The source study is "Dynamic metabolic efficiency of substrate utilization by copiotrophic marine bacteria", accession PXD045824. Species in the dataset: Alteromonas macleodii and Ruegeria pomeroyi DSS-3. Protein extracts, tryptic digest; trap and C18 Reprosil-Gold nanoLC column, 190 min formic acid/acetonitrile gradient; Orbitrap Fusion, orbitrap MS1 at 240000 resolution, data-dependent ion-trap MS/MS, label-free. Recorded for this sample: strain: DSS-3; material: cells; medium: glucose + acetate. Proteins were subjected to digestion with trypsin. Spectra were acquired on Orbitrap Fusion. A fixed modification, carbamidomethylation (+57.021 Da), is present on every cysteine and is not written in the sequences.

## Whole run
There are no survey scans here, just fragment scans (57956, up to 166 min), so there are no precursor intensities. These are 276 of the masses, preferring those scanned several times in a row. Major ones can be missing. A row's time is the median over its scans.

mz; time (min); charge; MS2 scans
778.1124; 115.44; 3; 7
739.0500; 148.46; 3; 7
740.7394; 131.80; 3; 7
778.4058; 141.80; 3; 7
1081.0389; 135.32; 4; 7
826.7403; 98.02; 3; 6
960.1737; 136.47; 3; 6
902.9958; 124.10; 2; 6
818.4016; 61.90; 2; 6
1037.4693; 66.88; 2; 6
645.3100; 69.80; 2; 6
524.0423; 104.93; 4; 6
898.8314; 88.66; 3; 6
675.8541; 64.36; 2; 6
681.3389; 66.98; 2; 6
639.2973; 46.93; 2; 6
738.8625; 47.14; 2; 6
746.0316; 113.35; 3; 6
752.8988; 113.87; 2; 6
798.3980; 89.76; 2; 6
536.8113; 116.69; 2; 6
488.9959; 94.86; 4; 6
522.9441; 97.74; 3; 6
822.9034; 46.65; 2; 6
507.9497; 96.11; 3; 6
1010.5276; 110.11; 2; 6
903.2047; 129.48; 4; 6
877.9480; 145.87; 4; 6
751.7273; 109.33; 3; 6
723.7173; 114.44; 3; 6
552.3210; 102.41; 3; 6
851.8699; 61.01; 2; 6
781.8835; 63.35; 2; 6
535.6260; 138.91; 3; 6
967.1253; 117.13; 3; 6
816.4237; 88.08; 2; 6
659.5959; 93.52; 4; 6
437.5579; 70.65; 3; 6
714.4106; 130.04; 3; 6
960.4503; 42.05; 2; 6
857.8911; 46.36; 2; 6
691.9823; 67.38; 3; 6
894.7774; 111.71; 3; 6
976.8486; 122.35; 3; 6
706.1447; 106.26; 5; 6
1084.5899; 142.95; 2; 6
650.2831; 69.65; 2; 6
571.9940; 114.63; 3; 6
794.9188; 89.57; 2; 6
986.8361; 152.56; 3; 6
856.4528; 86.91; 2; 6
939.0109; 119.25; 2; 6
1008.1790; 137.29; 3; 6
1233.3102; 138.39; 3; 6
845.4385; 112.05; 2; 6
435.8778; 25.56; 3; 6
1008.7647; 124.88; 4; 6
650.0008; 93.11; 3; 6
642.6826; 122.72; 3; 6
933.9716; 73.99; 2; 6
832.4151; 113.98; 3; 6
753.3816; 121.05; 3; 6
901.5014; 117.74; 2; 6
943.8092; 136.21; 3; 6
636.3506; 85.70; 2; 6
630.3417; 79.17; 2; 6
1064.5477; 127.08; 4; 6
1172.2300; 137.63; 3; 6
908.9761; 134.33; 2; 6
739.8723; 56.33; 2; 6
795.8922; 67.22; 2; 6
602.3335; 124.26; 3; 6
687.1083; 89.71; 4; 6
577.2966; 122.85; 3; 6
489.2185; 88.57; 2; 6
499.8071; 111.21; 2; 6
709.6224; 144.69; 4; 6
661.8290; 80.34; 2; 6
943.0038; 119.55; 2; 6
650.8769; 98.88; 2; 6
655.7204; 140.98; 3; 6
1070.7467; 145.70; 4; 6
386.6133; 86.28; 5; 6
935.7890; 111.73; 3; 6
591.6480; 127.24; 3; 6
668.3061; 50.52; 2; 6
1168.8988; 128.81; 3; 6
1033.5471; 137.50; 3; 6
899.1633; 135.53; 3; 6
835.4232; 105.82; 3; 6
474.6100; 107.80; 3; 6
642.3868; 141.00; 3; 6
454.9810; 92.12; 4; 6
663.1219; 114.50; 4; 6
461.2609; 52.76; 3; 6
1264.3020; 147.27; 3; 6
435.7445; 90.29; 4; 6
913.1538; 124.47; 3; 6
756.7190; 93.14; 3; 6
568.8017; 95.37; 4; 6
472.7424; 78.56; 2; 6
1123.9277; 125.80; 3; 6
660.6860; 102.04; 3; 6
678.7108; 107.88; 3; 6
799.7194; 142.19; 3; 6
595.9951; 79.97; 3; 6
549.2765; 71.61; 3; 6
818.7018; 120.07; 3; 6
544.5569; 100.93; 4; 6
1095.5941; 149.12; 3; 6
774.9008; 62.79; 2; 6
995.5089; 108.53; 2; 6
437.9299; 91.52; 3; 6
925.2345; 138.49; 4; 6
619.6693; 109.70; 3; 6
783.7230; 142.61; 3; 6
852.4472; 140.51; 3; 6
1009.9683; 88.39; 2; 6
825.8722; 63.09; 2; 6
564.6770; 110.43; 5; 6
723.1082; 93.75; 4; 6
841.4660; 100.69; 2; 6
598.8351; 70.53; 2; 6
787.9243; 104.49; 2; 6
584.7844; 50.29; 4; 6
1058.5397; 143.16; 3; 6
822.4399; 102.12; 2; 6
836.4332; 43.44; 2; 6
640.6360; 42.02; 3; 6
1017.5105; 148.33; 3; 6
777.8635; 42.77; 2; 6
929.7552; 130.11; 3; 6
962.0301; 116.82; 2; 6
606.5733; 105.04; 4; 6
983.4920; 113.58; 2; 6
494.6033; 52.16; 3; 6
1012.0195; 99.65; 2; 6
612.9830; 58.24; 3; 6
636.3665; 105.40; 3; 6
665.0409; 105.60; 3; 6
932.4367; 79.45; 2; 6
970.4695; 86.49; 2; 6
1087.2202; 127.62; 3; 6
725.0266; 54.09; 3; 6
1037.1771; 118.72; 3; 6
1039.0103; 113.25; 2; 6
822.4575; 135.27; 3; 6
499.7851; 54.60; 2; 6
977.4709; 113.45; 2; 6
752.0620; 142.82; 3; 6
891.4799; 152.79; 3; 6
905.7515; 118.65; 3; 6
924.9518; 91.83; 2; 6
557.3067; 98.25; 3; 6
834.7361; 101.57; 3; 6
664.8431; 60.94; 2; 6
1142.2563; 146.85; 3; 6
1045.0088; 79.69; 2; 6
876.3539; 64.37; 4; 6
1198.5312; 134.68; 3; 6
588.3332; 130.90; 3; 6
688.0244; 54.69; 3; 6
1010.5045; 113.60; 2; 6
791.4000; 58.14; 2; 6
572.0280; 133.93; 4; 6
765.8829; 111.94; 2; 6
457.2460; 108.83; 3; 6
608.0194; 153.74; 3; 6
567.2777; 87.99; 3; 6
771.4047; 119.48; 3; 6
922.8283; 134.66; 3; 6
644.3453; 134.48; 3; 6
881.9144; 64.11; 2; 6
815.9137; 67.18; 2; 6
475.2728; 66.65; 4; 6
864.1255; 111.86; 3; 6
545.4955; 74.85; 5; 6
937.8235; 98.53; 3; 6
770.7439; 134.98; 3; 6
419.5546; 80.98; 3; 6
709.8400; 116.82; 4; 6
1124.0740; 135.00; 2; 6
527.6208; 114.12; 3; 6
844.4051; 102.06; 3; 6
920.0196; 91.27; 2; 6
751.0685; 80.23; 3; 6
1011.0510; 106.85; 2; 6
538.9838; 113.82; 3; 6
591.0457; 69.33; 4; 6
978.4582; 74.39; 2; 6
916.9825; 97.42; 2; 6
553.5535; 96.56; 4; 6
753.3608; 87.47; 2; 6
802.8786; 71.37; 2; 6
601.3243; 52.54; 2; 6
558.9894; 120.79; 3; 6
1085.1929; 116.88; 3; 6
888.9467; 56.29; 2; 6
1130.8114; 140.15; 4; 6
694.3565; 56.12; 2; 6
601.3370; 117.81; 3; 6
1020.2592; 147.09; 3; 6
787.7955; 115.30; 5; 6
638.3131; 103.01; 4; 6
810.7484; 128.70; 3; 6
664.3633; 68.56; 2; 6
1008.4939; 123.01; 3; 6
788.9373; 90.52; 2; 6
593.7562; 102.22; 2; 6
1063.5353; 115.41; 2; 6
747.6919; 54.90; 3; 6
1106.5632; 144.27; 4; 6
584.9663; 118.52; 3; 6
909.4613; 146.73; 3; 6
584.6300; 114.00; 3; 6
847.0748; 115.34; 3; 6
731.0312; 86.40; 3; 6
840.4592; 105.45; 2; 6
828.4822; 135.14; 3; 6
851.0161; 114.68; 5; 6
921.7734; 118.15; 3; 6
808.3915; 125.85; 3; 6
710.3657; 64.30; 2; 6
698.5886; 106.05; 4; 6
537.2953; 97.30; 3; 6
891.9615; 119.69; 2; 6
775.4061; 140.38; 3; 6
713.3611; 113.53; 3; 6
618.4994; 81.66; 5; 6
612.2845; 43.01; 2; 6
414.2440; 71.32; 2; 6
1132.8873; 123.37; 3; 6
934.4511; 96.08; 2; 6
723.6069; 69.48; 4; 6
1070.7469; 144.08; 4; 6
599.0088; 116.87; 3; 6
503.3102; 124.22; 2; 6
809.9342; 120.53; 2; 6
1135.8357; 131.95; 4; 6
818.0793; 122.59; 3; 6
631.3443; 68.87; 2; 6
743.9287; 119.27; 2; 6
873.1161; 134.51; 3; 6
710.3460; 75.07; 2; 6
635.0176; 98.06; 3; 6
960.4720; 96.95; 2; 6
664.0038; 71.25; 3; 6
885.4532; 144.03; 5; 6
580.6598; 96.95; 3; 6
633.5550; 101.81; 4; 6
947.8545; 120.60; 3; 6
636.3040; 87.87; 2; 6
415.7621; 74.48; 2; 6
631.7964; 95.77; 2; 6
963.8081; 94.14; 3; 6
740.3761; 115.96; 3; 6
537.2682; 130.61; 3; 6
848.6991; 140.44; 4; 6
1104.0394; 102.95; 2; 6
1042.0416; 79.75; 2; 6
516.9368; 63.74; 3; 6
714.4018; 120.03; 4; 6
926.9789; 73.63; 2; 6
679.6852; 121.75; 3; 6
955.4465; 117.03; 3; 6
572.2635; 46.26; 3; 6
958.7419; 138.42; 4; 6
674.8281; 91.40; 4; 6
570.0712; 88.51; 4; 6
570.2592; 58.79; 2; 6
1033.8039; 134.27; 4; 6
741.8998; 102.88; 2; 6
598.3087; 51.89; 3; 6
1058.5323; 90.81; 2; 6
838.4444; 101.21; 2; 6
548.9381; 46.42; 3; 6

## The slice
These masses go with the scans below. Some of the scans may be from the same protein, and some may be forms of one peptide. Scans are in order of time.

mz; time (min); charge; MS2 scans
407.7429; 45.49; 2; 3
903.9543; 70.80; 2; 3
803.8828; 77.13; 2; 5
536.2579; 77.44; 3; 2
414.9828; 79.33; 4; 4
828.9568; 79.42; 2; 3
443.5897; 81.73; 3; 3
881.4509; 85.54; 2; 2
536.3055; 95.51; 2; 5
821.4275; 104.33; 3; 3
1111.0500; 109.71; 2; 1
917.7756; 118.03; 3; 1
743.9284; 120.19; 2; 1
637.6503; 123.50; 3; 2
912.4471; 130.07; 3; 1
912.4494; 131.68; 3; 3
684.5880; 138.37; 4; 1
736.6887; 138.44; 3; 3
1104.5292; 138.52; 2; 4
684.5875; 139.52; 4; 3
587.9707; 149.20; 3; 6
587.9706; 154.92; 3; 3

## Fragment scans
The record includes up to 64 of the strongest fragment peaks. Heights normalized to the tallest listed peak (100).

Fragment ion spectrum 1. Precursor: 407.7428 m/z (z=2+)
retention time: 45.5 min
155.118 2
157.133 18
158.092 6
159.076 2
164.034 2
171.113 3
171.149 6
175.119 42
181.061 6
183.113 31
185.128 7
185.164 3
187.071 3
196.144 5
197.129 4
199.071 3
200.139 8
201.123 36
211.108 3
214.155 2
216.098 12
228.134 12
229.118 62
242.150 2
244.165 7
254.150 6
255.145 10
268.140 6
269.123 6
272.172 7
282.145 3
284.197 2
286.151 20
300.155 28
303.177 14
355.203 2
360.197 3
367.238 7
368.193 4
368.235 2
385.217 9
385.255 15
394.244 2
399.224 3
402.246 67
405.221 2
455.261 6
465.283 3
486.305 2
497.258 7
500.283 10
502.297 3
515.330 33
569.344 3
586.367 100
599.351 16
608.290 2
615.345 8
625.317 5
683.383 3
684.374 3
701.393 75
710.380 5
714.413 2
First choice: LDAIVQR - 0.99
Ions assigned:
- 586.367: y5
- 701.393: y6
- 402.246: y3
- 229.118: b2
- 175.119: y1
- 201.123: a2
- 515.330: y4
- 300.155: b3
- 286.151: y2-NH3
- 157.133: int AI-CO
- 303.177: y2
- 228.134: int VQ
- 385.217: y3-NH3
- 200.139: int VQ-CO
- 185.128: int AI
- 158.092: y1-NH3
- 211.108: b2-H2O
- 187.071: int DA
- 569.344: y5-NH3
- 683.383: y6-H2O
- 282.145: b3-H2O
- 399.224: int DAIV
- 284.197: int AIV
- 159.076: int DA-CO

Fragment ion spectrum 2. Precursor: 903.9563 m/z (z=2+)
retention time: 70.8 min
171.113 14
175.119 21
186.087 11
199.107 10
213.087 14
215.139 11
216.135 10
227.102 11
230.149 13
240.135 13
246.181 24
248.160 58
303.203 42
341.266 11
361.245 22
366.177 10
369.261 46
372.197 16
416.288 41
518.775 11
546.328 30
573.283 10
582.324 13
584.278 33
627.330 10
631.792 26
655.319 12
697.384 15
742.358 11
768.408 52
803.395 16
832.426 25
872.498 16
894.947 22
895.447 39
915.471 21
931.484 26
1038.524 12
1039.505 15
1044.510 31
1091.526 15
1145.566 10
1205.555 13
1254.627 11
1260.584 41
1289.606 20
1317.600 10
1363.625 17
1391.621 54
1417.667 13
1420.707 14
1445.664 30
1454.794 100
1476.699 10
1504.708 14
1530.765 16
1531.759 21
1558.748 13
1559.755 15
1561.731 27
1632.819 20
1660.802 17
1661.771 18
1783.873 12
First choice: RVLPCAAYCNGELGVK - 0.99
Ions assigned:
- 1391.621: b12
- 369.261: b3
- 303.203: y3
- 416.288: y4
- 895.447: p-NH3 2+
- 1561.731: b14
- 931.484: b8
- 631.792: b11 2+
- 246.181: y2
- 894.947: p-H2O 2+
- 1660.802: b15
- 1363.625: a12
- 1091.526: b9
- 697.384: b6
- 1039.505: y9
- 1504.708: b13
- 1205.555: b10
- 341.266: a3
Probably co-isolated: ASGRPDAIFETDGQITK (2+, m/z 903.46): y2 248.160, y3 361.245, b4 372.197, y5 546.328, b6 584.278, b7 655.319, b9 915.471, b10 1044.510, b11 1145.566, b12 1260.584, b14 1445.664, b15 1558.748

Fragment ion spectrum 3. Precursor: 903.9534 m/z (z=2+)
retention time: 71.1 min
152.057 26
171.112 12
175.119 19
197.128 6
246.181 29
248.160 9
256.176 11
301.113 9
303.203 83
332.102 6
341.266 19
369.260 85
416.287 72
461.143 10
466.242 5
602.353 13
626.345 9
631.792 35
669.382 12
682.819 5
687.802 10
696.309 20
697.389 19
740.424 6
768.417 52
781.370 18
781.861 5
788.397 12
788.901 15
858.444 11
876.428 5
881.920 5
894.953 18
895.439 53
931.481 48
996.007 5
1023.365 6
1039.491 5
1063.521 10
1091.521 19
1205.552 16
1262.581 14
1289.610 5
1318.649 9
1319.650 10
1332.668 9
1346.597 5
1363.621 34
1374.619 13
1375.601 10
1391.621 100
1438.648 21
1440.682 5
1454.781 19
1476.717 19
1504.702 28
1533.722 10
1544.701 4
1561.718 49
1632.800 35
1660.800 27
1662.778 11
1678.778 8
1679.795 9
Same precursor as scan 2 and at about the same time. Shared peaks include that scan's b12, b13, b14, b15, y2, y3, y4 and y9.
First choice: RVLPCAAYCNGELGVK - 0.99
Ions assigned:
- 1391.621: b12
- 369.260: b3
- 303.203: y3
- 416.287: y4
- 895.439: p-NH3 2+
- 768.417: b7
- 1561.718: b14
- 931.481: b8
- 1632.800: y15-H2O
- 631.792: b11 2+
- 1363.621: a12
- 246.181: y2
- 1504.702: b13
- 1660.800: b15
- 1438.648: y13
- 696.309: b12 2+
- 341.266: a3
- 697.389: b6
- 1091.521: b9
- 1476.717: a13
- 894.953: p-H2O 2+
- 781.370: b14 2+
- 1205.552: b10
- 1262.581: b11
- 602.353: y6
- 171.112: int LG
- 669.382: a6
- 256.176: b2
- 1533.722: y14-H2O
- 1063.521: a9
- 461.143: int CNGE
- 687.802: b12-NH3 2+
- 626.345: b5
- 301.113: int NGE
- 740.424: a7
- 332.102: int CNG
- 876.428: y8
- 466.242: b8 2+
- 1039.491: y9
- 1544.701: b14-NH3

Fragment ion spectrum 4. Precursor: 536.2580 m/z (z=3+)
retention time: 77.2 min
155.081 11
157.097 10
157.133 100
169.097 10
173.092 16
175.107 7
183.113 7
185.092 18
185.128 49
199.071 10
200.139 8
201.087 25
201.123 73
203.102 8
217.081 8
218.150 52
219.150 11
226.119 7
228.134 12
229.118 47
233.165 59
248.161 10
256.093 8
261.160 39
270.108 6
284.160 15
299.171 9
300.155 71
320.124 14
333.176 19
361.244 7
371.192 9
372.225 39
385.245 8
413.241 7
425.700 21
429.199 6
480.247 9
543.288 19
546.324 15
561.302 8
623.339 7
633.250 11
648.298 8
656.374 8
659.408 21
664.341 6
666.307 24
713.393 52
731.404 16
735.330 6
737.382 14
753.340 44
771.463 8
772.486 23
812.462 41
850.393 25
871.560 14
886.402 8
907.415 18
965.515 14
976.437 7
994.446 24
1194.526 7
First choice: ALDIAESGPSEGFDAK - 0.99
Ions assigned:
- 157.133: a2
- 201.123: y2-NH3
- 300.155: b3
- 218.150: y2
- 185.128: b2
- 229.118: int LD
- 753.340: y7
- 201.087: int AE
- 850.393: y8
- 666.307: y6
- 994.446: y10
- 425.700: y8 2+
- 333.176: y3
- 907.415: y9
- 185.092: int PS
- 173.092: int AE-CO
- 320.124: int GFD
- 633.250: int PSEGFD
- 155.081: int GP
- 219.150: y2 iso1
- 199.071: int ES-H2O
- 157.097: int PS-CO
- 480.247: y4
- 385.245: a4
- 217.081: int ES
- 200.139: y2-H2O
- 648.298: y6-H2O
- 976.437: y10-H2O
- 1194.526: y12
- 413.241: b4
- 735.330: y7-H2O
- 429.199: int DIAE

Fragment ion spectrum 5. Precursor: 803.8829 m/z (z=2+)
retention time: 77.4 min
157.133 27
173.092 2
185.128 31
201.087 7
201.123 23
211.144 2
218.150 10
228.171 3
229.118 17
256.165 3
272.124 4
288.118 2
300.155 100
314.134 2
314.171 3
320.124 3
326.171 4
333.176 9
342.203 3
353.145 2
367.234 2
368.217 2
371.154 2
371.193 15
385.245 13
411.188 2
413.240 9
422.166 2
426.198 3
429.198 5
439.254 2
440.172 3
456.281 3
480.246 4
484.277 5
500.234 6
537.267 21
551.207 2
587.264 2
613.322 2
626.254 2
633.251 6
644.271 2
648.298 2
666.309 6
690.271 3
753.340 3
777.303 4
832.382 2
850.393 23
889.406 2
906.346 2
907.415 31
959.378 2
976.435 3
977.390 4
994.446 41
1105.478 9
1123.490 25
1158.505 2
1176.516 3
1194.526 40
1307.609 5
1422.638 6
Same neutral mass as scan 4, in a different charge state and at about the same time. The peaks in common include scan 4's y3, y4, y6, y7, y8, y9, y10 and y12.
First choice: ALDIAESGPSEGFDAK - 0.99
Ions assigned:
- 300.155: b3
- 994.446: y10
- 1194.526: y12
- 185.128: b2
- 907.415: y9
- 157.133: a2
- 1123.490: y11
- 850.393: y8
- 201.123: y2-NH3
- 537.267: y5
- 229.118: int LD
- 385.245: a4
- 218.150: y2
- 1105.478: y11-H2O
- 413.240: b4
- 333.176: y3
- 201.087: int AE
- 1422.638: y14
- 666.309: y6
- 633.251: int PSEGFD
- 1307.609: y13
- 484.277: b5
- 429.198: int DIAE
- 480.246: y4
- 976.435: y10-H2O
- 1176.516: y12-H2O
- 456.281: a5
- 753.340: y7
- 314.171: int IAE
- 320.124: int GFD
- 342.203: int LDI
- 889.406: y9-H2O
- 288.118: int AES
- 832.382: y8-H2O
- 613.322: b6
- 173.092: int AE-CO
- 371.154: int ESGP
- 314.134: int PSE
- 648.298: y6-H2O

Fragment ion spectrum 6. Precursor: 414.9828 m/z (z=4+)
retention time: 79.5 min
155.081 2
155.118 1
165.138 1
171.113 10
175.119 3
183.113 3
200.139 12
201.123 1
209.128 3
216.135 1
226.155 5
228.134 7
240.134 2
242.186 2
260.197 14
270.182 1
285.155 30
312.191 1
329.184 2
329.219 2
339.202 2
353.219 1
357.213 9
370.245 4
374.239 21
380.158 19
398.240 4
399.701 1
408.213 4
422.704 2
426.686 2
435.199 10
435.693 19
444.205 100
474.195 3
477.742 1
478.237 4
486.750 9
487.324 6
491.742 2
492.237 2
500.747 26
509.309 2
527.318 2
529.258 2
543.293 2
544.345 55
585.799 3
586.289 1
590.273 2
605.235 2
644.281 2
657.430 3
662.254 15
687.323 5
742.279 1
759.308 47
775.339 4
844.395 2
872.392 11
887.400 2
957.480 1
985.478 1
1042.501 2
First choice: KPGMSRDDLLGINLK - 0.99
Ions assigned:
- 444.205: b8 2+
- 544.345: y5
- 285.155: int GIN
- 500.747: b9 2+
- 374.239: y3
- 435.693: b8-NH3 2+
- 260.197: y2
- 200.139: int IN-CO
- 435.199: b8-H2O 2+
- 171.113: int LG
- 357.213: y3-NH3
- 228.134: int IN
- 487.324: y4
- 226.155: b2
- 398.240: int LGIN
- 657.430: y6
- 209.128: b2-NH3
- 474.195: int SRDD
- 585.799: b11 2+
- 492.237: b9-NH3 2+
- 155.081: int PG
- 644.281: int PGMSRD
- 491.742: b9-H2O 2+
- 242.186: y2-H2O
- 887.400: b8
- 329.219: y6 2+
- 529.258: int PGMSR
- 527.318: y5-NH3

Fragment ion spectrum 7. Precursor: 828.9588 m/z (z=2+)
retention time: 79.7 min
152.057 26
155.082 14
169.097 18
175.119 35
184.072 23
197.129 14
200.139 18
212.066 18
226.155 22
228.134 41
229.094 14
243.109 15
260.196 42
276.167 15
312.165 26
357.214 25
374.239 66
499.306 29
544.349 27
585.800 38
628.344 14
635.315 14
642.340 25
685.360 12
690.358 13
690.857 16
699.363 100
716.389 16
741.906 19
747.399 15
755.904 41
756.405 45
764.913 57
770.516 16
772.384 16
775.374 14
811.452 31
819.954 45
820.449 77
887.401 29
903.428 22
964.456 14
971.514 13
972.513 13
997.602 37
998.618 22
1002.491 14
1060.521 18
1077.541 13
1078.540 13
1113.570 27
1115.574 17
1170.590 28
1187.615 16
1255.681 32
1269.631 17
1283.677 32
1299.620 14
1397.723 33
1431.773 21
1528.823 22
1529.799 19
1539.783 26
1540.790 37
Same neutral mass as scan 6, at another charge and at about the same time. The peaks in common include that scan's b2, b8, b11 2+, y2, y3 and y5.
First choice: KPGMSRDDLLGINLK - 0.99
Ions assigned:
- 699.363: b13 2+
- 820.449: p-NH3 2+
- 374.239: y3
- 764.913: y14 2+
- 756.405: y14-NH3 2+
- 819.954: p-H2O 2+
- 260.196: y2
- 755.904: b14 2+
- 228.134: int IN
- 585.800: b11 2+
- 1397.723: b13
- 1255.681: a12
- 1283.677: b12
- 887.401: b8
- 1170.590: b11
- 544.349: y5
- 1113.570: b10
- 642.340: b12 2+
- 357.214: y3-NH3
- 1528.823: y14
- 226.155: b2
- 1431.773: y13
- 200.139: int IN-CO
- 690.857: b13-NH3 2+
- 770.516: y7
- 772.384: b7
- 716.389: y13 2+
- 747.399: b14-NH3 2+
- 155.082: int PG
- 690.358: b13-H2O 2+

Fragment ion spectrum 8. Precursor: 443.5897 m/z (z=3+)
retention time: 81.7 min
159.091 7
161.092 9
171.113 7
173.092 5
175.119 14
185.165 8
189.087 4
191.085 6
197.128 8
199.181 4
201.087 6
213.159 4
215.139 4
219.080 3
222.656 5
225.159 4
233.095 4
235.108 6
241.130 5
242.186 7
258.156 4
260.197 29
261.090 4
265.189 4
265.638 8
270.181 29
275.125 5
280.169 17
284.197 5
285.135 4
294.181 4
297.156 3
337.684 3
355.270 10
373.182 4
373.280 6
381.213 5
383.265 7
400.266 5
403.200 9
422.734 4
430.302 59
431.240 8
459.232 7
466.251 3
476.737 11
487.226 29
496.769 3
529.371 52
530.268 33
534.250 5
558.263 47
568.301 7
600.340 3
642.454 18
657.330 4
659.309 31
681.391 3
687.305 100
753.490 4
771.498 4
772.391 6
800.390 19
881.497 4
First choice: TRDGGAEIVGLLK - 0.99
Ions assigned:
- 687.305: b7
- 430.302: y4
- 529.371: y5
- 558.263: b6
- 530.268: a6
- 659.309: a7
- 487.226: b5
- 270.181: int IVG
- 260.197: y2
- 800.390: b8
- 642.454: y6
- 355.270: y3-H2O
- 185.165: int IV-CO
- 383.265: int IVGL
- 171.113: int GL
- 242.186: y2-H2O
- 459.232: a5
- 772.391: a8
- 201.087: int AE
- 235.108: b5-H2O 2+
- 373.280: y3
- 241.130: b2-NH3
- 173.092: int AE-CO
- 284.197: int GLL
- 258.156: b2
- 771.498: y7
- 373.182: b3
- 213.159: int IV
- 265.189: y5 2+
- 753.490: y7-H2O

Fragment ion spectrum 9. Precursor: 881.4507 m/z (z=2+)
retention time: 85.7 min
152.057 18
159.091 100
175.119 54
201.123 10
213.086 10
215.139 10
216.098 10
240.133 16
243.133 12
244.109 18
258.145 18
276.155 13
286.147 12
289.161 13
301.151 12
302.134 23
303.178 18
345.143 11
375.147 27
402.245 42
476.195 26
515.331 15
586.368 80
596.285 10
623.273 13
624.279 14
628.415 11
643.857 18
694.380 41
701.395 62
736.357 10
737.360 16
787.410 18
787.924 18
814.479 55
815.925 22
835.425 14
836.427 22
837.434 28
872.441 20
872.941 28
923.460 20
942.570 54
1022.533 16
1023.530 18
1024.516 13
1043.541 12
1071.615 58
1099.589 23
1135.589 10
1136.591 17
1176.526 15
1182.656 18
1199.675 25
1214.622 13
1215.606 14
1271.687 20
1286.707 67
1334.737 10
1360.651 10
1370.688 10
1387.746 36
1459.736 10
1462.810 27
Compared with scan 1, the neutral mass is about 947.42 Da heavier. Shared peaks include that scan's y1, y2, y3, y4, y5 and y6. Shifted by that mass: scan 1's b2 to 1176.526 (b10 here).
First choice: MGWTSQEKLDAIVQR - 0.99
Ions assigned:
- 159.091: imm W
- 586.368: y5
- 1286.707: y11
- 701.395: y6
- 1071.615: y9
- 814.479: y7
- 942.570: y8
- 175.119: y1
- 402.245: y3
- 694.380: y12 2+
- 1387.746: y12
- 872.941: p-NH3 2+
- 375.147: b3
- 476.195: b4
- 1199.675: y10
- 815.925: y14 2+
- 872.441: p-H2O 2+
- 643.857: y11 2+
- 787.410: y13 2+
- 303.178: y2
- 258.145: int EK
- 1182.656: y10-NH3
- 244.109: int GW
- 240.133: int EK-H2O
- 1176.526: b10
- 515.331: y4
- 286.147: y2-NH3
- 1459.736: b13
- 216.098: int SQ
- 1360.651: b12
Probably co-isolated: GKDMLDGGAGNDLLIGGR (2+, m/z 879.94): y3 289.161, b3 301.151, y6 628.415, y12 1099.589

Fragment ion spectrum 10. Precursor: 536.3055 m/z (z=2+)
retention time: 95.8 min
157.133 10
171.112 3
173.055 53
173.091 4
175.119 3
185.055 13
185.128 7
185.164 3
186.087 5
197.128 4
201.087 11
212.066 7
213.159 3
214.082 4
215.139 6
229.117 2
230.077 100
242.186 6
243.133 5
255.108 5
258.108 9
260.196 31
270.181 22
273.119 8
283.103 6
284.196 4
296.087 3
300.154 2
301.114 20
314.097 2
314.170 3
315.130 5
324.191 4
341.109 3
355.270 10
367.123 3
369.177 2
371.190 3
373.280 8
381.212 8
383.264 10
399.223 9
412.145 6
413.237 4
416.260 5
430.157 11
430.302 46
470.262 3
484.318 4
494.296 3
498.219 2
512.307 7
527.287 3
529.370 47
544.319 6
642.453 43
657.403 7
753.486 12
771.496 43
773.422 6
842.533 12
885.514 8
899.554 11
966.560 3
Compared with scan 8, the neutral mass is about 257.15 Da lighter. Recurring here: that scan's y2, y3, y4, y5, y6 and y7. Moved by the same mass: scan 8's b5 to 230.077 (b3 here), b6 to 301.114 (b4 here), b7 to 430.157 (b5 here).
First choice: DGGAEIVGLLK - 0.99
Ions assigned:
- 230.077: b3
- 173.055: b2
- 529.370: y5
- 430.302: y4
- 771.496: y7
- 642.453: y6
- 260.196: y2
- 270.181: int IVG
- 301.114: b4
- 842.533: y8
- 753.486: y7-H2O
- 201.087: int AE
- 430.157: b5
- 899.554: y9
- 355.270: y3-H2O
- 383.264: int IVGL
- 258.108: int GAE
- 399.223: int EIVG
- 273.119: a4
- 373.280: y3
- 212.066: b3-H2O
- 412.145: b5-H2O
- 242.186: y2-H2O
- 215.139: int EI-CO
- 283.103: b4-H2O
- 243.133: int EI
- 186.087: int GGA
- 315.130: int GGAE
- 284.196: int GLL
- 173.091: int AE-CO
- 314.170: int AEI
- 185.164: int IV-CO
- 213.159: int IV
- 371.190: int GAEI
- 171.112: int GL
Probably co-isolated: ALIDLQGALR (2+, m/z 535.32): y1 175.119, b2 185.128, b4 413.237, y4 416.260, y5 544.319, y6 657.403, y8 885.514

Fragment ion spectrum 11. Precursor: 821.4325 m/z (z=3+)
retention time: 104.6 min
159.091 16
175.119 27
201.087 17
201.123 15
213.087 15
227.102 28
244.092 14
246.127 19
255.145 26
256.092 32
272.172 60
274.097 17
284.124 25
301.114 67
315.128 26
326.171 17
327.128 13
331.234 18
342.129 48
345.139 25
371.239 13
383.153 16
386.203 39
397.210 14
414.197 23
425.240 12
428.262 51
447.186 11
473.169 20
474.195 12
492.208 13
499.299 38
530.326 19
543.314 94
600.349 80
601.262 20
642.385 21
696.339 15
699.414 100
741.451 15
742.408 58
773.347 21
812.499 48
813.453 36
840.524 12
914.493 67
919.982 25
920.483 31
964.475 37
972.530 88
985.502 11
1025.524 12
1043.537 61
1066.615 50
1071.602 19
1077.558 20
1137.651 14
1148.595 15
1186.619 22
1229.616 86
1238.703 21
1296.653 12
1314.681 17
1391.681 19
First choice: LKGTQSYADIAGADVCIVTAGVPR - 0.90
Ions assigned:
- 699.414: y7
- 972.530: y9
- 600.349: y6
- 272.172: y2
- 428.262: y4
- 812.499: y8
- 499.299: y5
- 964.475: b9
- 175.119: y1
- 255.145: y2-NH3
- 315.128: int AGAD
- 1186.619: y11
- 1077.558: b10
- 1391.681: b14
- 1071.602: y10
- 1314.681: y13
- 1148.595: b11
- 696.339: b14 2+
- 244.092: int GAD
- 371.239: y3
Probably co-isolated: GSEAFMPEDMKTAPEVVVPDALK (3+, m/z 821.07): y3 331.234, b4 345.139, b5 492.208, y5 543.314, y6 642.385, y7 741.451, y8 840.524, y10 1066.615, y11 1137.651, y12 1238.703

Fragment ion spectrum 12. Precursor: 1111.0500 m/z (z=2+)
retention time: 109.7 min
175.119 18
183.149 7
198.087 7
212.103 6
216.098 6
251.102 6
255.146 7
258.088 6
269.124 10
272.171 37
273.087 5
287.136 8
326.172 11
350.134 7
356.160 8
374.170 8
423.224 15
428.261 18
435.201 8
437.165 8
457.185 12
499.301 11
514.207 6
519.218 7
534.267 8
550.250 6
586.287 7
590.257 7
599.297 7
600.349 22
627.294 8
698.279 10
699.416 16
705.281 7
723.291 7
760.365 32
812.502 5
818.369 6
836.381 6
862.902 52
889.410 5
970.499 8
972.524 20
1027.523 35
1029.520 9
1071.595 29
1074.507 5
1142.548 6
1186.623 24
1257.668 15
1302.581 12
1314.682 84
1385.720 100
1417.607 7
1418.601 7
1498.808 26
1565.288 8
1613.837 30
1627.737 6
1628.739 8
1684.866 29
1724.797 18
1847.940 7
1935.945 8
Compared with scan 11, this peptide measures about 241.19 Da lighter. Recurring here: scan 11's y5, y6, y7, y8, y9, y10, y11 and y13. Shifted by that mass: that scan's b9 to 723.291 (b7 here), b10 to 836.381 (b8 here).
First choice: GTQSYADIAGADVCIVTAGVPR - 0.99
Ions assigned:
- 1385.720: y14
- 1314.682: y13
- 272.171: y2
- 1613.837: y16
- 1684.866: y17
- 1071.595: y10
- 1498.808: y15
- 1186.623: y11
- 600.349: y6
- 972.524: y9
- 428.261: y4
- 175.119: y1
- 699.416: y7
- 1257.668: y12
- 499.301: y5
- 269.124: b3-H2O
- 437.165: int SYAD
- 356.160: b4-H2O
- 287.136: b3
- 374.170: b4
- 1847.940: y18
- 705.281: b7-H2O
- 519.218: b5-H2O
- 350.134: int YAD
- 255.146: y2-NH3
- 723.291: b7
- 590.257: b6-H2O
- 198.087: int QS-H2O
- 818.369: b8-H2O
- 216.098: int QS
- 836.381: b8
- 251.102: int SY
- 812.502: y8
- 889.410: b9-H2O

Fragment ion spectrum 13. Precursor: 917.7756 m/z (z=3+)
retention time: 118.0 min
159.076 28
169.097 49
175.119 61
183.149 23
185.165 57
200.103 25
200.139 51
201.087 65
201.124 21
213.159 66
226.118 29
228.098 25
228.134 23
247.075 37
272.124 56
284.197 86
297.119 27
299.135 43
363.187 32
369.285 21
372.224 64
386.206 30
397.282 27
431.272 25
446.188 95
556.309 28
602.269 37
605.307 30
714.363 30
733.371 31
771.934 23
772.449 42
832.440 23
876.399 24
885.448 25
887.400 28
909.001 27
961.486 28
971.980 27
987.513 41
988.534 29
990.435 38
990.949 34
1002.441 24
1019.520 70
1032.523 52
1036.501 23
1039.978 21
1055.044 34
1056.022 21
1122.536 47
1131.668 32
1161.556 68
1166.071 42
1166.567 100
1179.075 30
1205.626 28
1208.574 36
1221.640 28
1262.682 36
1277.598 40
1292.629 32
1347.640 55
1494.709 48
First choice: TGSAYYAPATSAIEM(ox)AEAYLKDQKR - 0.90
Ions assigned:
- 1019.520: y18 2+
- 175.119: y1
- 299.135: b4-H2O
- 987.513: y18-CH4SO 2+
- 1055.044: y19 2+
- 1221.640: y10
- 159.076: b2
- 431.272: y3
- 228.098: b3-H2O
- 832.440: y14-H2O 2+

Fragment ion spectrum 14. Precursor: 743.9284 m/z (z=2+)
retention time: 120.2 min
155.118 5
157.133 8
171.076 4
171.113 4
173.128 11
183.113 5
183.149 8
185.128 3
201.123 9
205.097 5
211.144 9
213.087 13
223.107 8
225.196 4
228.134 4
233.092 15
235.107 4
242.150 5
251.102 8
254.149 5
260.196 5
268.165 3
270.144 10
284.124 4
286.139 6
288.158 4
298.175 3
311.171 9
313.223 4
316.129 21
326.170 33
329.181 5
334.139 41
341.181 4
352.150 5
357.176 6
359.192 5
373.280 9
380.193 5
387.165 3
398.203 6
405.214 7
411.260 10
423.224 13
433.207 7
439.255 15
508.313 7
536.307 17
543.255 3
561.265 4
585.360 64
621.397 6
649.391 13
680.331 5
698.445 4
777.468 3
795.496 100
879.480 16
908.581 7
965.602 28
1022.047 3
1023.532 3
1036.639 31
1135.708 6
First choice: YSTVAGIPLPDLIK - 0.99
Ions assigned:
- 795.496: y7
- 585.360: y5
- 334.139: b3-H2O
- 326.170: int LPD
- 1036.639: y10
- 965.602: y9
- 536.307: int PLPDL
- 233.092: b2-H2O
- 439.255: int LPDL
- 423.224: int PLPD
- 649.391: int PLPDLI
- 213.087: int PD
- 173.128: int TV-CO
- 211.144: int IP
- 373.280: y3
- 201.123: int TV
- 183.149: int IP-CO
- 251.102: b2
- 223.107: a2
- 908.581: y8
- 433.207: b4-H2O
- 1135.708: y11
- 359.192: int STVA
- 352.150: b3
- 183.113: int TV-H2O
- 242.150: int AGI
- 260.196: y2
- 329.181: int TVAG
- 698.445: y6
- 228.134: int VAG
- 171.113: int VA
- 561.265: b6-H2O
- 268.165: int GIP

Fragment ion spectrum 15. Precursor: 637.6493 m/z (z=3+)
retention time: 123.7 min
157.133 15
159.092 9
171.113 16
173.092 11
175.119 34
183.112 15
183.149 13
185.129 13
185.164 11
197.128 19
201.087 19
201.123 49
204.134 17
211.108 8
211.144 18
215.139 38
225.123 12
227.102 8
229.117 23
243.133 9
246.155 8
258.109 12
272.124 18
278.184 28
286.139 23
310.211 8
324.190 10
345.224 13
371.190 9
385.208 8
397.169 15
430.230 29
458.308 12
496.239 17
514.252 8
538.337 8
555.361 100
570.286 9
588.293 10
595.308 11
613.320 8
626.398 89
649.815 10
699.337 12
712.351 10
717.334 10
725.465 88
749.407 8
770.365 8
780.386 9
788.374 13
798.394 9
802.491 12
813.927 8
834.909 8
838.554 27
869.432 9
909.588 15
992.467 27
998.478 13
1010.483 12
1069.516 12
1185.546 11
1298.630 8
First choice: ELGDVVLFDIAEGTPEGK with a sodium ion in place of a proton (+21.982 Da) (unlocalised) - 0.90
Ions assigned:
- 215.139: a2
- 430.230: y4
- 992.467: b9-H2O
- 286.139: y6-NH3 2+
- 272.124: int GDV
- 204.134: y2
- 496.239: b5-H2O
- 397.169: b4-H2O
- 788.374: y8
- 699.337: y13 2+
- 1010.483: b9
- 258.109: int AEG
- 225.123: b2-H2O
- 1185.546: y11
- 595.308: b6-H2O
- 717.334: y7
- 588.293: y6
- 649.815: y12 2+
- 570.286: y6-H2O
- 371.190: int GDVV
- 243.133: b2
- 613.320: b6
- 1298.630: y12
- 385.208: int LGDV
- 770.365: y8-H2O
- 834.909: y16 2+
- 514.252: b5

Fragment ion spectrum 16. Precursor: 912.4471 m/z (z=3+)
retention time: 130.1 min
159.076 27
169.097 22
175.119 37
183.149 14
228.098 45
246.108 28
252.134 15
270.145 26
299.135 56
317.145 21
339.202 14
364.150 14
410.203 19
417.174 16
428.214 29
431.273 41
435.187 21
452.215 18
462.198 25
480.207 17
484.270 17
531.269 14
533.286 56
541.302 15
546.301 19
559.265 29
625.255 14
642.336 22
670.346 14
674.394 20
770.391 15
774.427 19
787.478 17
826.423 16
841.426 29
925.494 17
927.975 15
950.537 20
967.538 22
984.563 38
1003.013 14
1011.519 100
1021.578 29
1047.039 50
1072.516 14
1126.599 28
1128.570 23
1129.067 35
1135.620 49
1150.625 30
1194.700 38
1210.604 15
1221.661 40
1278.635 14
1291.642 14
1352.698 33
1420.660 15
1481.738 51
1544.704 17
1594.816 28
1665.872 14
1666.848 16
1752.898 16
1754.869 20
Compared with scan 13, this peptide measures about 15.99 Da lighter. Recurring here: that scan's b2, y1, y3 and y10. Moved by the same mass, divided by the ion's charge: scan 13's y18 2+ to 1011.519, y19 2+ to 1047.039.
First choice: TGSAYYAPATSAIEMAEAYLKDQKR - 0.99
Ions assigned:
- 1011.519: y18 2+
- 299.135: b4-H2O
- 1481.738: y12
- 1047.039: y19 2+
- 228.098: b3-H2O
- 431.273: y3
- 1221.661: y10
- 175.119: y1
- 1129.067: y20 2+ iso1
- 1352.698: y11
- 1150.625: y9
- 428.214: int PATSA
- 1021.578: y8
- 1594.816: y13
- 246.108: b3
- 159.076: b2
- 270.145: int PAT
- 462.198: b5-H2O
- 1128.570: y20 2+
- 169.097: int AP
- 317.145: b4
- 435.187: int AEAY
- 674.394: y5
- 950.537: y7
- 546.301: y4
- 452.215: a5
- 480.207: b5
- 787.478: y6
- 1752.898: y15
- 252.134: int PAT-H2O
- 625.255: b6-H2O
- 1003.013: y18-NH3 2+
- 1665.872: y14
- 364.150: int EAY

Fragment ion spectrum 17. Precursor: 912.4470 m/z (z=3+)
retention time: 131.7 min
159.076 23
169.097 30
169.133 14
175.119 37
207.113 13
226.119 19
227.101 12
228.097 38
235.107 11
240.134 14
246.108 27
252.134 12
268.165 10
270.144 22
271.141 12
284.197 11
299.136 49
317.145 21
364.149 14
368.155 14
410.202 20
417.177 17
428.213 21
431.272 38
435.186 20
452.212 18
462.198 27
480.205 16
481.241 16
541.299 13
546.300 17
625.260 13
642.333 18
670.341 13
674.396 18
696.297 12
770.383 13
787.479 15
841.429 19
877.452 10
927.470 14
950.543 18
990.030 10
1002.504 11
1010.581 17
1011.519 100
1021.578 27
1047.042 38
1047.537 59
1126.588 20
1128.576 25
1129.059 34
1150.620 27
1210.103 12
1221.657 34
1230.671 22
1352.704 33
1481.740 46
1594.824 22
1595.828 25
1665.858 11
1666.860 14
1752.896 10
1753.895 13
Same precursor as scan 16, but 2 min later. Recurring here: that scan's y11, y12, y13, y14, y15, y18 2+, y19 2+ and y20 2+.
First choice: TGSAYYAPATSAIEMAEAYLKDQKR - 0.99
Ions assigned:
- 1011.519: y18 2+
- 1047.537: y19 2+ iso1
- 299.136: b4-H2O
- 1481.740: y12
- 228.097: b3-H2O
- 431.272: y3
- 1047.042: y19 2+
- 175.119: y1
- 1221.657: y10
- 1352.704: y11
- 169.097: int AP
- 1021.578: y8
- 462.198: b5-H2O
- 246.108: b3
- 1150.620: y9
- 1595.828: y13 iso1
- 1128.576: y20 2+
- 159.076: b2
- 1594.824: y13
- 270.144: int PAT
- 317.145: b4
- 428.213: int PATSA
- 435.186: int AEAY
- 950.543: y7
- 452.212: a5
- 674.396: y5
- 546.300: y4
- 480.205: b5
- 787.479: y6
- 1666.860: y14 iso1
- 364.149: int EAY
- 927.470: y16 2+
- 240.134: int APA
- 1753.895: y15 iso1
- 625.260: b6-H2O
- 207.113: int AY-CO
- 541.299: int PATSAI
- 696.297: b7-H2O
- 1210.103: y21 2+
- 252.134: int PAT-H2O
- 235.107: int AY
- 1665.858: y14
- 1002.504: y18-H2O 2+
- 1752.896: y15

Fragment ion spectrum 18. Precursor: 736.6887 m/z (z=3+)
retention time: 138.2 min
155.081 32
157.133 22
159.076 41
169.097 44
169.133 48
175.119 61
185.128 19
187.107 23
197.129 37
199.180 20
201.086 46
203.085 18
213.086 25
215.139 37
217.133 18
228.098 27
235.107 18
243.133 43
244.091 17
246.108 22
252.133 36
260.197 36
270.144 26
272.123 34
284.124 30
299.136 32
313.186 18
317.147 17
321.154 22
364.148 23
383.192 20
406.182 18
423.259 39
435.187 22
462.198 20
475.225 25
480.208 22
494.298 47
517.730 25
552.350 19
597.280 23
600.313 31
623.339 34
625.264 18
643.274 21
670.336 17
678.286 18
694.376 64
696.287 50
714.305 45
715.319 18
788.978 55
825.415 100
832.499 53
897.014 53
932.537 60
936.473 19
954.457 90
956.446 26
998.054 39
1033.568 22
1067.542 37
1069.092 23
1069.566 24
Compared with scan 17, the neutral mass is about 527.27 Da lighter. Shared peaks include that scan's b2, b3, b4 and b5. Shifted by that mass: scan 17's y6 to 260.197 (y2 here), y7 to 423.259 (y3 here), y8 to 494.298 (y4 here), y9 to 623.339 (y5 here), y10 to 694.376 (y6 here).
First choice: TGSAYYAPATSAIEMAEAYLK - 0.99
Ions assigned:
- 825.415: y7
- 954.457: y8
- 694.376: y6
- 494.298: y4
- 714.305: b7
- 159.076: b2
- 423.259: y3
- 1067.542: y9
- 260.197: y2
- 252.133: int PAT-H2O
- 272.123: int AEA
- 623.339: y5
- 299.136: b4-H2O
- 228.098: b3-H2O
- 270.144: int PAT
- 364.148: int EAY
- 246.108: b3
- 435.187: int AEAY
- 480.208: b5
- 643.274: b6
- 462.198: b5-H2O
- 625.264: b6-H2O
- 317.147: b4

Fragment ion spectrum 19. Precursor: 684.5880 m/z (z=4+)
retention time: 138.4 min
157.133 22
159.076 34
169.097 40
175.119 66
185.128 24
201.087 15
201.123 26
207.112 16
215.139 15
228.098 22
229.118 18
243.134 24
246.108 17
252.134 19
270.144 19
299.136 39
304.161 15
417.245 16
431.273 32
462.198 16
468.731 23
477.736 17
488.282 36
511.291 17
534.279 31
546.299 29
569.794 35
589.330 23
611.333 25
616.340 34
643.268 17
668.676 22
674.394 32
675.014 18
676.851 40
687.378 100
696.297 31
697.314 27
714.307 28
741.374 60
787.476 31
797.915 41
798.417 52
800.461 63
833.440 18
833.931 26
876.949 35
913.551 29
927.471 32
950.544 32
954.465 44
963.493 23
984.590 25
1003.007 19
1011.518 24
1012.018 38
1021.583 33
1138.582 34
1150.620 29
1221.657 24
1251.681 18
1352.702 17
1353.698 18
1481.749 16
The same neutral mass as scan 16, at another charge, but 8 min later. The peaks in common include that scan's y6, y7, y8, y9, y10, y11, y12 and y18 2+.
First choice: TGSAYYAPATSAIEMAEAYLKDQKR - 0.99
Ions assigned:
- 175.119: y1
- 741.374: y12 2+
- 798.417: y13 2+ iso1
- 797.915: y13 2+
- 169.097: int AP
- 676.851: y11 2+
- 299.136: b4-H2O
- 1012.018: y18 2+ iso1
- 876.949: y15 2+
- 159.076: b2
- 1021.583: y8
- 927.471: y16 2+
- 674.394: y5
- 431.273: y3
- 950.544: y7
- 787.476: y6
- 696.297: b7-H2O
- 546.299: y4
- 1150.620: y9
- 714.307: b7
- 611.333: y10 2+
- 243.134: int IE
- 1011.518: y18 2+
- 185.128: int AI
- 1221.657: y10
- 228.098: b3-H2O
- 157.133: int AI-CO
- 270.144: int PAT
- 1003.007: y18-NH3 2+
- 252.134: int PAT-H2O
- 1353.698: y11 iso1
- 833.440: y14 2+
- 511.291: y8 2+
- 1352.702: y11
- 643.268: b6
- 246.108: b3
- 1481.749: y12
- 462.198: b5-H2O
- 201.087: int AE
- 215.139: int IE-CO

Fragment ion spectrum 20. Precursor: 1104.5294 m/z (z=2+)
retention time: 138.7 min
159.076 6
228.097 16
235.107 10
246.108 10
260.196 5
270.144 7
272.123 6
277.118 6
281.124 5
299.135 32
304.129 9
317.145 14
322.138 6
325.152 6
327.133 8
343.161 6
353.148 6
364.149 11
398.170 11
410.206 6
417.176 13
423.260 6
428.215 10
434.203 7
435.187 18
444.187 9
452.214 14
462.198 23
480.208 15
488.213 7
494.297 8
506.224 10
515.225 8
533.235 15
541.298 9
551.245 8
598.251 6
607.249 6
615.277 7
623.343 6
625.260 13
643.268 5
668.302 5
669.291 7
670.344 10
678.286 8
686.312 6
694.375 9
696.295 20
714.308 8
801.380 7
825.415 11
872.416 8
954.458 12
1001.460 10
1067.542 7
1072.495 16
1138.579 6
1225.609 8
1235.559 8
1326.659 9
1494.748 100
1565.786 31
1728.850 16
Same neutral mass as scan 18, in a different charge state and at about the same time. Recurring here: scan 18's y2, y3, y4, y5, y6, y7, y8 and y9.
First choice: TGSAYYAPATSAIEMAEAYLK - 0.99
Ions assigned:
- 1494.748: y14
- 299.135: b4-H2O
- 1565.786: y15
- 462.198: b5-H2O
- 696.295: b7-H2O
- 435.187: int AEAY
- 228.097: b3-H2O
- 1728.850: y16
- 480.208: b5
- 452.214: a5
- 317.145: b4
- 625.260: b6-H2O
- 954.458: y8
- 364.149: int EAY
- 825.415: y7
- 398.170: int AYY
- 235.107: int AY
- 246.108: b3
- 428.215: int PATSA
- 541.298: int PATSAI
- 1326.659: y12
- 694.375: y6
- 304.129: int SAY-H2O
- 1225.609: y11
- 494.297: y4
- 327.133: int YY
- 714.308: b7
- 270.144: int PAT
- 1067.542: y9
- 615.277: a6
- 159.076: b2
- 423.260: y3
- 686.312: a7
- 322.138: int SAY
- 1138.579: y10
- 272.123: int AEA
- 623.343: y5
- 643.268: b6
- 260.196: y2

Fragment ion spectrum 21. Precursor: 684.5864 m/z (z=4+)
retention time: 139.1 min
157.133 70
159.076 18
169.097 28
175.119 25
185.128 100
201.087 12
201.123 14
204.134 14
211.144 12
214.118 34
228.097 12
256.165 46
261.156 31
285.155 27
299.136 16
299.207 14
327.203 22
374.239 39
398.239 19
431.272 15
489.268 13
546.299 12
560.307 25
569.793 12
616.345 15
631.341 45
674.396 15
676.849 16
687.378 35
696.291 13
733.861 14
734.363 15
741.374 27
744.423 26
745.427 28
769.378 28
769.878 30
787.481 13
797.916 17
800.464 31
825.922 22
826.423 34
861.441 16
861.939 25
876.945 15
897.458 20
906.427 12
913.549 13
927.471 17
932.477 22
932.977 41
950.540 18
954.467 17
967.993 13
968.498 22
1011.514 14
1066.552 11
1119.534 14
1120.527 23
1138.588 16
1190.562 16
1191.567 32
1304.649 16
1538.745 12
Same neutral mass as scan 17, at another charge, but 7 min later. The peaks in common include scan 17's y1, y3, y4, y5, y6, y7, y16 2+ and y18 2+.
First choice: TGSAYYAPATSAIEMAEAYLKDQKR - 0.99
Ions assigned:
- 741.374: y12 2+
- 175.119: y1
- 950.540: y7
- 159.076: b2
- 927.471: y16 2+
- 797.916: y13 2+
- 299.136: b4-H2O
- 676.849: y11 2+
- 431.272: y3
- 674.396: y5
- 876.945: y15 2+
- 1011.514: y18 2+
- 787.481: y6
- 696.291: b7-H2O
- 546.299: y4
- 228.097: b3-H2O

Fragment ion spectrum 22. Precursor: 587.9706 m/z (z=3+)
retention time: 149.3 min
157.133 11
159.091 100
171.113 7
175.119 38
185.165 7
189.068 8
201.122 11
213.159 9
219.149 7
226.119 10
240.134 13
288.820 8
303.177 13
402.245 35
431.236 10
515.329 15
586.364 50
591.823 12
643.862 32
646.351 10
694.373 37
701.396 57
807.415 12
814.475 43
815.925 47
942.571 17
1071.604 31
The same neutral mass as scan 9, in a different charge state, but 64 min later. The peaks in common include that scan's y5, y6, y7, y8, y9, y11 2+, y12 2+ and y14 2+.
First choice: MGWTSQEKLDAIVQR - 0.99
Ions assigned:
- 159.091: imm W
- 701.396: y6
- 586.364: y5
- 815.925: y14 2+
- 814.475: y7
- 175.119: y1
- 694.373: y12 2+
- 402.245: y3
- 643.862: y11 2+
- 1071.604: y9
- 942.571: y8
- 515.329: y4
- 303.177: y2
- 807.415: y14-NH3 2+
- 591.823: y10-NH3 2+
- 213.159: int IV
- 189.068: b2
- 185.165: int IV-CO

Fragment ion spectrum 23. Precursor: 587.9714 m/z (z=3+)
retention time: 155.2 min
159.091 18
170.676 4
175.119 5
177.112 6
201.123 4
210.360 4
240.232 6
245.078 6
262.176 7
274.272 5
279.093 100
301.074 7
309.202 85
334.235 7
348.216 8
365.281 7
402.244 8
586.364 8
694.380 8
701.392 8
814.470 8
Same precursor as scan 22, but 6 min later. The peaks in common include scan 22's y1, y3, y5, y6, y7 and y12 2+.
First choice: MGWTSQEKLDAIVQR - 0.90
Ions assigned:
- 159.091: imm W
- 586.364: y5
- 694.380: y12 2+
- 402.244: y3
- 701.392: y6
- 814.470: y7
- 175.119: y1

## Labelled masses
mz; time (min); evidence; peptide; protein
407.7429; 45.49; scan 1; LDAIVQR; mdh
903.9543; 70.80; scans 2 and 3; RVLPCAAYCNGELGVK; mdh
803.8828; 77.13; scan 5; ALDIAESGPSEGFDAK; mdh
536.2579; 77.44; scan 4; ALDIAESGPSEGFDAK; mdh
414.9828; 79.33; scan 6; KPGMSRDDLLGINLK; mdh
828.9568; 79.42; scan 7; KPGMSRDDLLGINLK; mdh
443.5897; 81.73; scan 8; TRDGGAEIVGLLK; mdh
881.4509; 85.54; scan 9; MGWTSQEKLDAIVQR; mdh
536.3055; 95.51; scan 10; DGGAEIVGLLK; mdh
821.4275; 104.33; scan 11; LKGTQSYADIAGADVCIVTAGVPR; mdh
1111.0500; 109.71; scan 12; GTQSYADIAGADVCIVTAGVPR; mdh
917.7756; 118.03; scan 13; TGSAYYAPATSAIEM(ox)AEAYLKDQKR; mdh
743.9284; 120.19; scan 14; YSTVAGIPLPDLIK; mdh
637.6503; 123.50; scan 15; ELGDVVLFDIAEGTPEGK with a sodium ion in place of a proton (+21.982 Da); the site is not settled; mdh
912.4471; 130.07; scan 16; TGSAYYAPATSAIEMAEAYLKDQKR; mdh
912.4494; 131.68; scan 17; TGSAYYAPATSAIEMAEAYLKDQKR; mdh
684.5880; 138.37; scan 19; TGSAYYAPATSAIEMAEAYLKDQKR; mdh
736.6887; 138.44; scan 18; TGSAYYAPATSAIEMAEAYLK; mdh
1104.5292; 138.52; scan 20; TGSAYYAPATSAIEMAEAYLK; mdh
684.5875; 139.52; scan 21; TGSAYYAPATSAIEMAEAYLKDQKR; mdh
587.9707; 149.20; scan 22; MGWTSQEKLDAIVQR; mdh
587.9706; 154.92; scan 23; MGWTSQEKLDAIVQR; mdh

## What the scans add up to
- Scans 1, 2, 3, 4, 5, 6, 7, 8, 9, 10, 11, 12, 13, 14, 15, 16, 17, 18, 19, 20, 21, 22 and 23: 13 peptides of Malate dehydrogenase (mdh, Q5LXE1). These scans cover residues 26-98 and 186-267 of its 320 residues.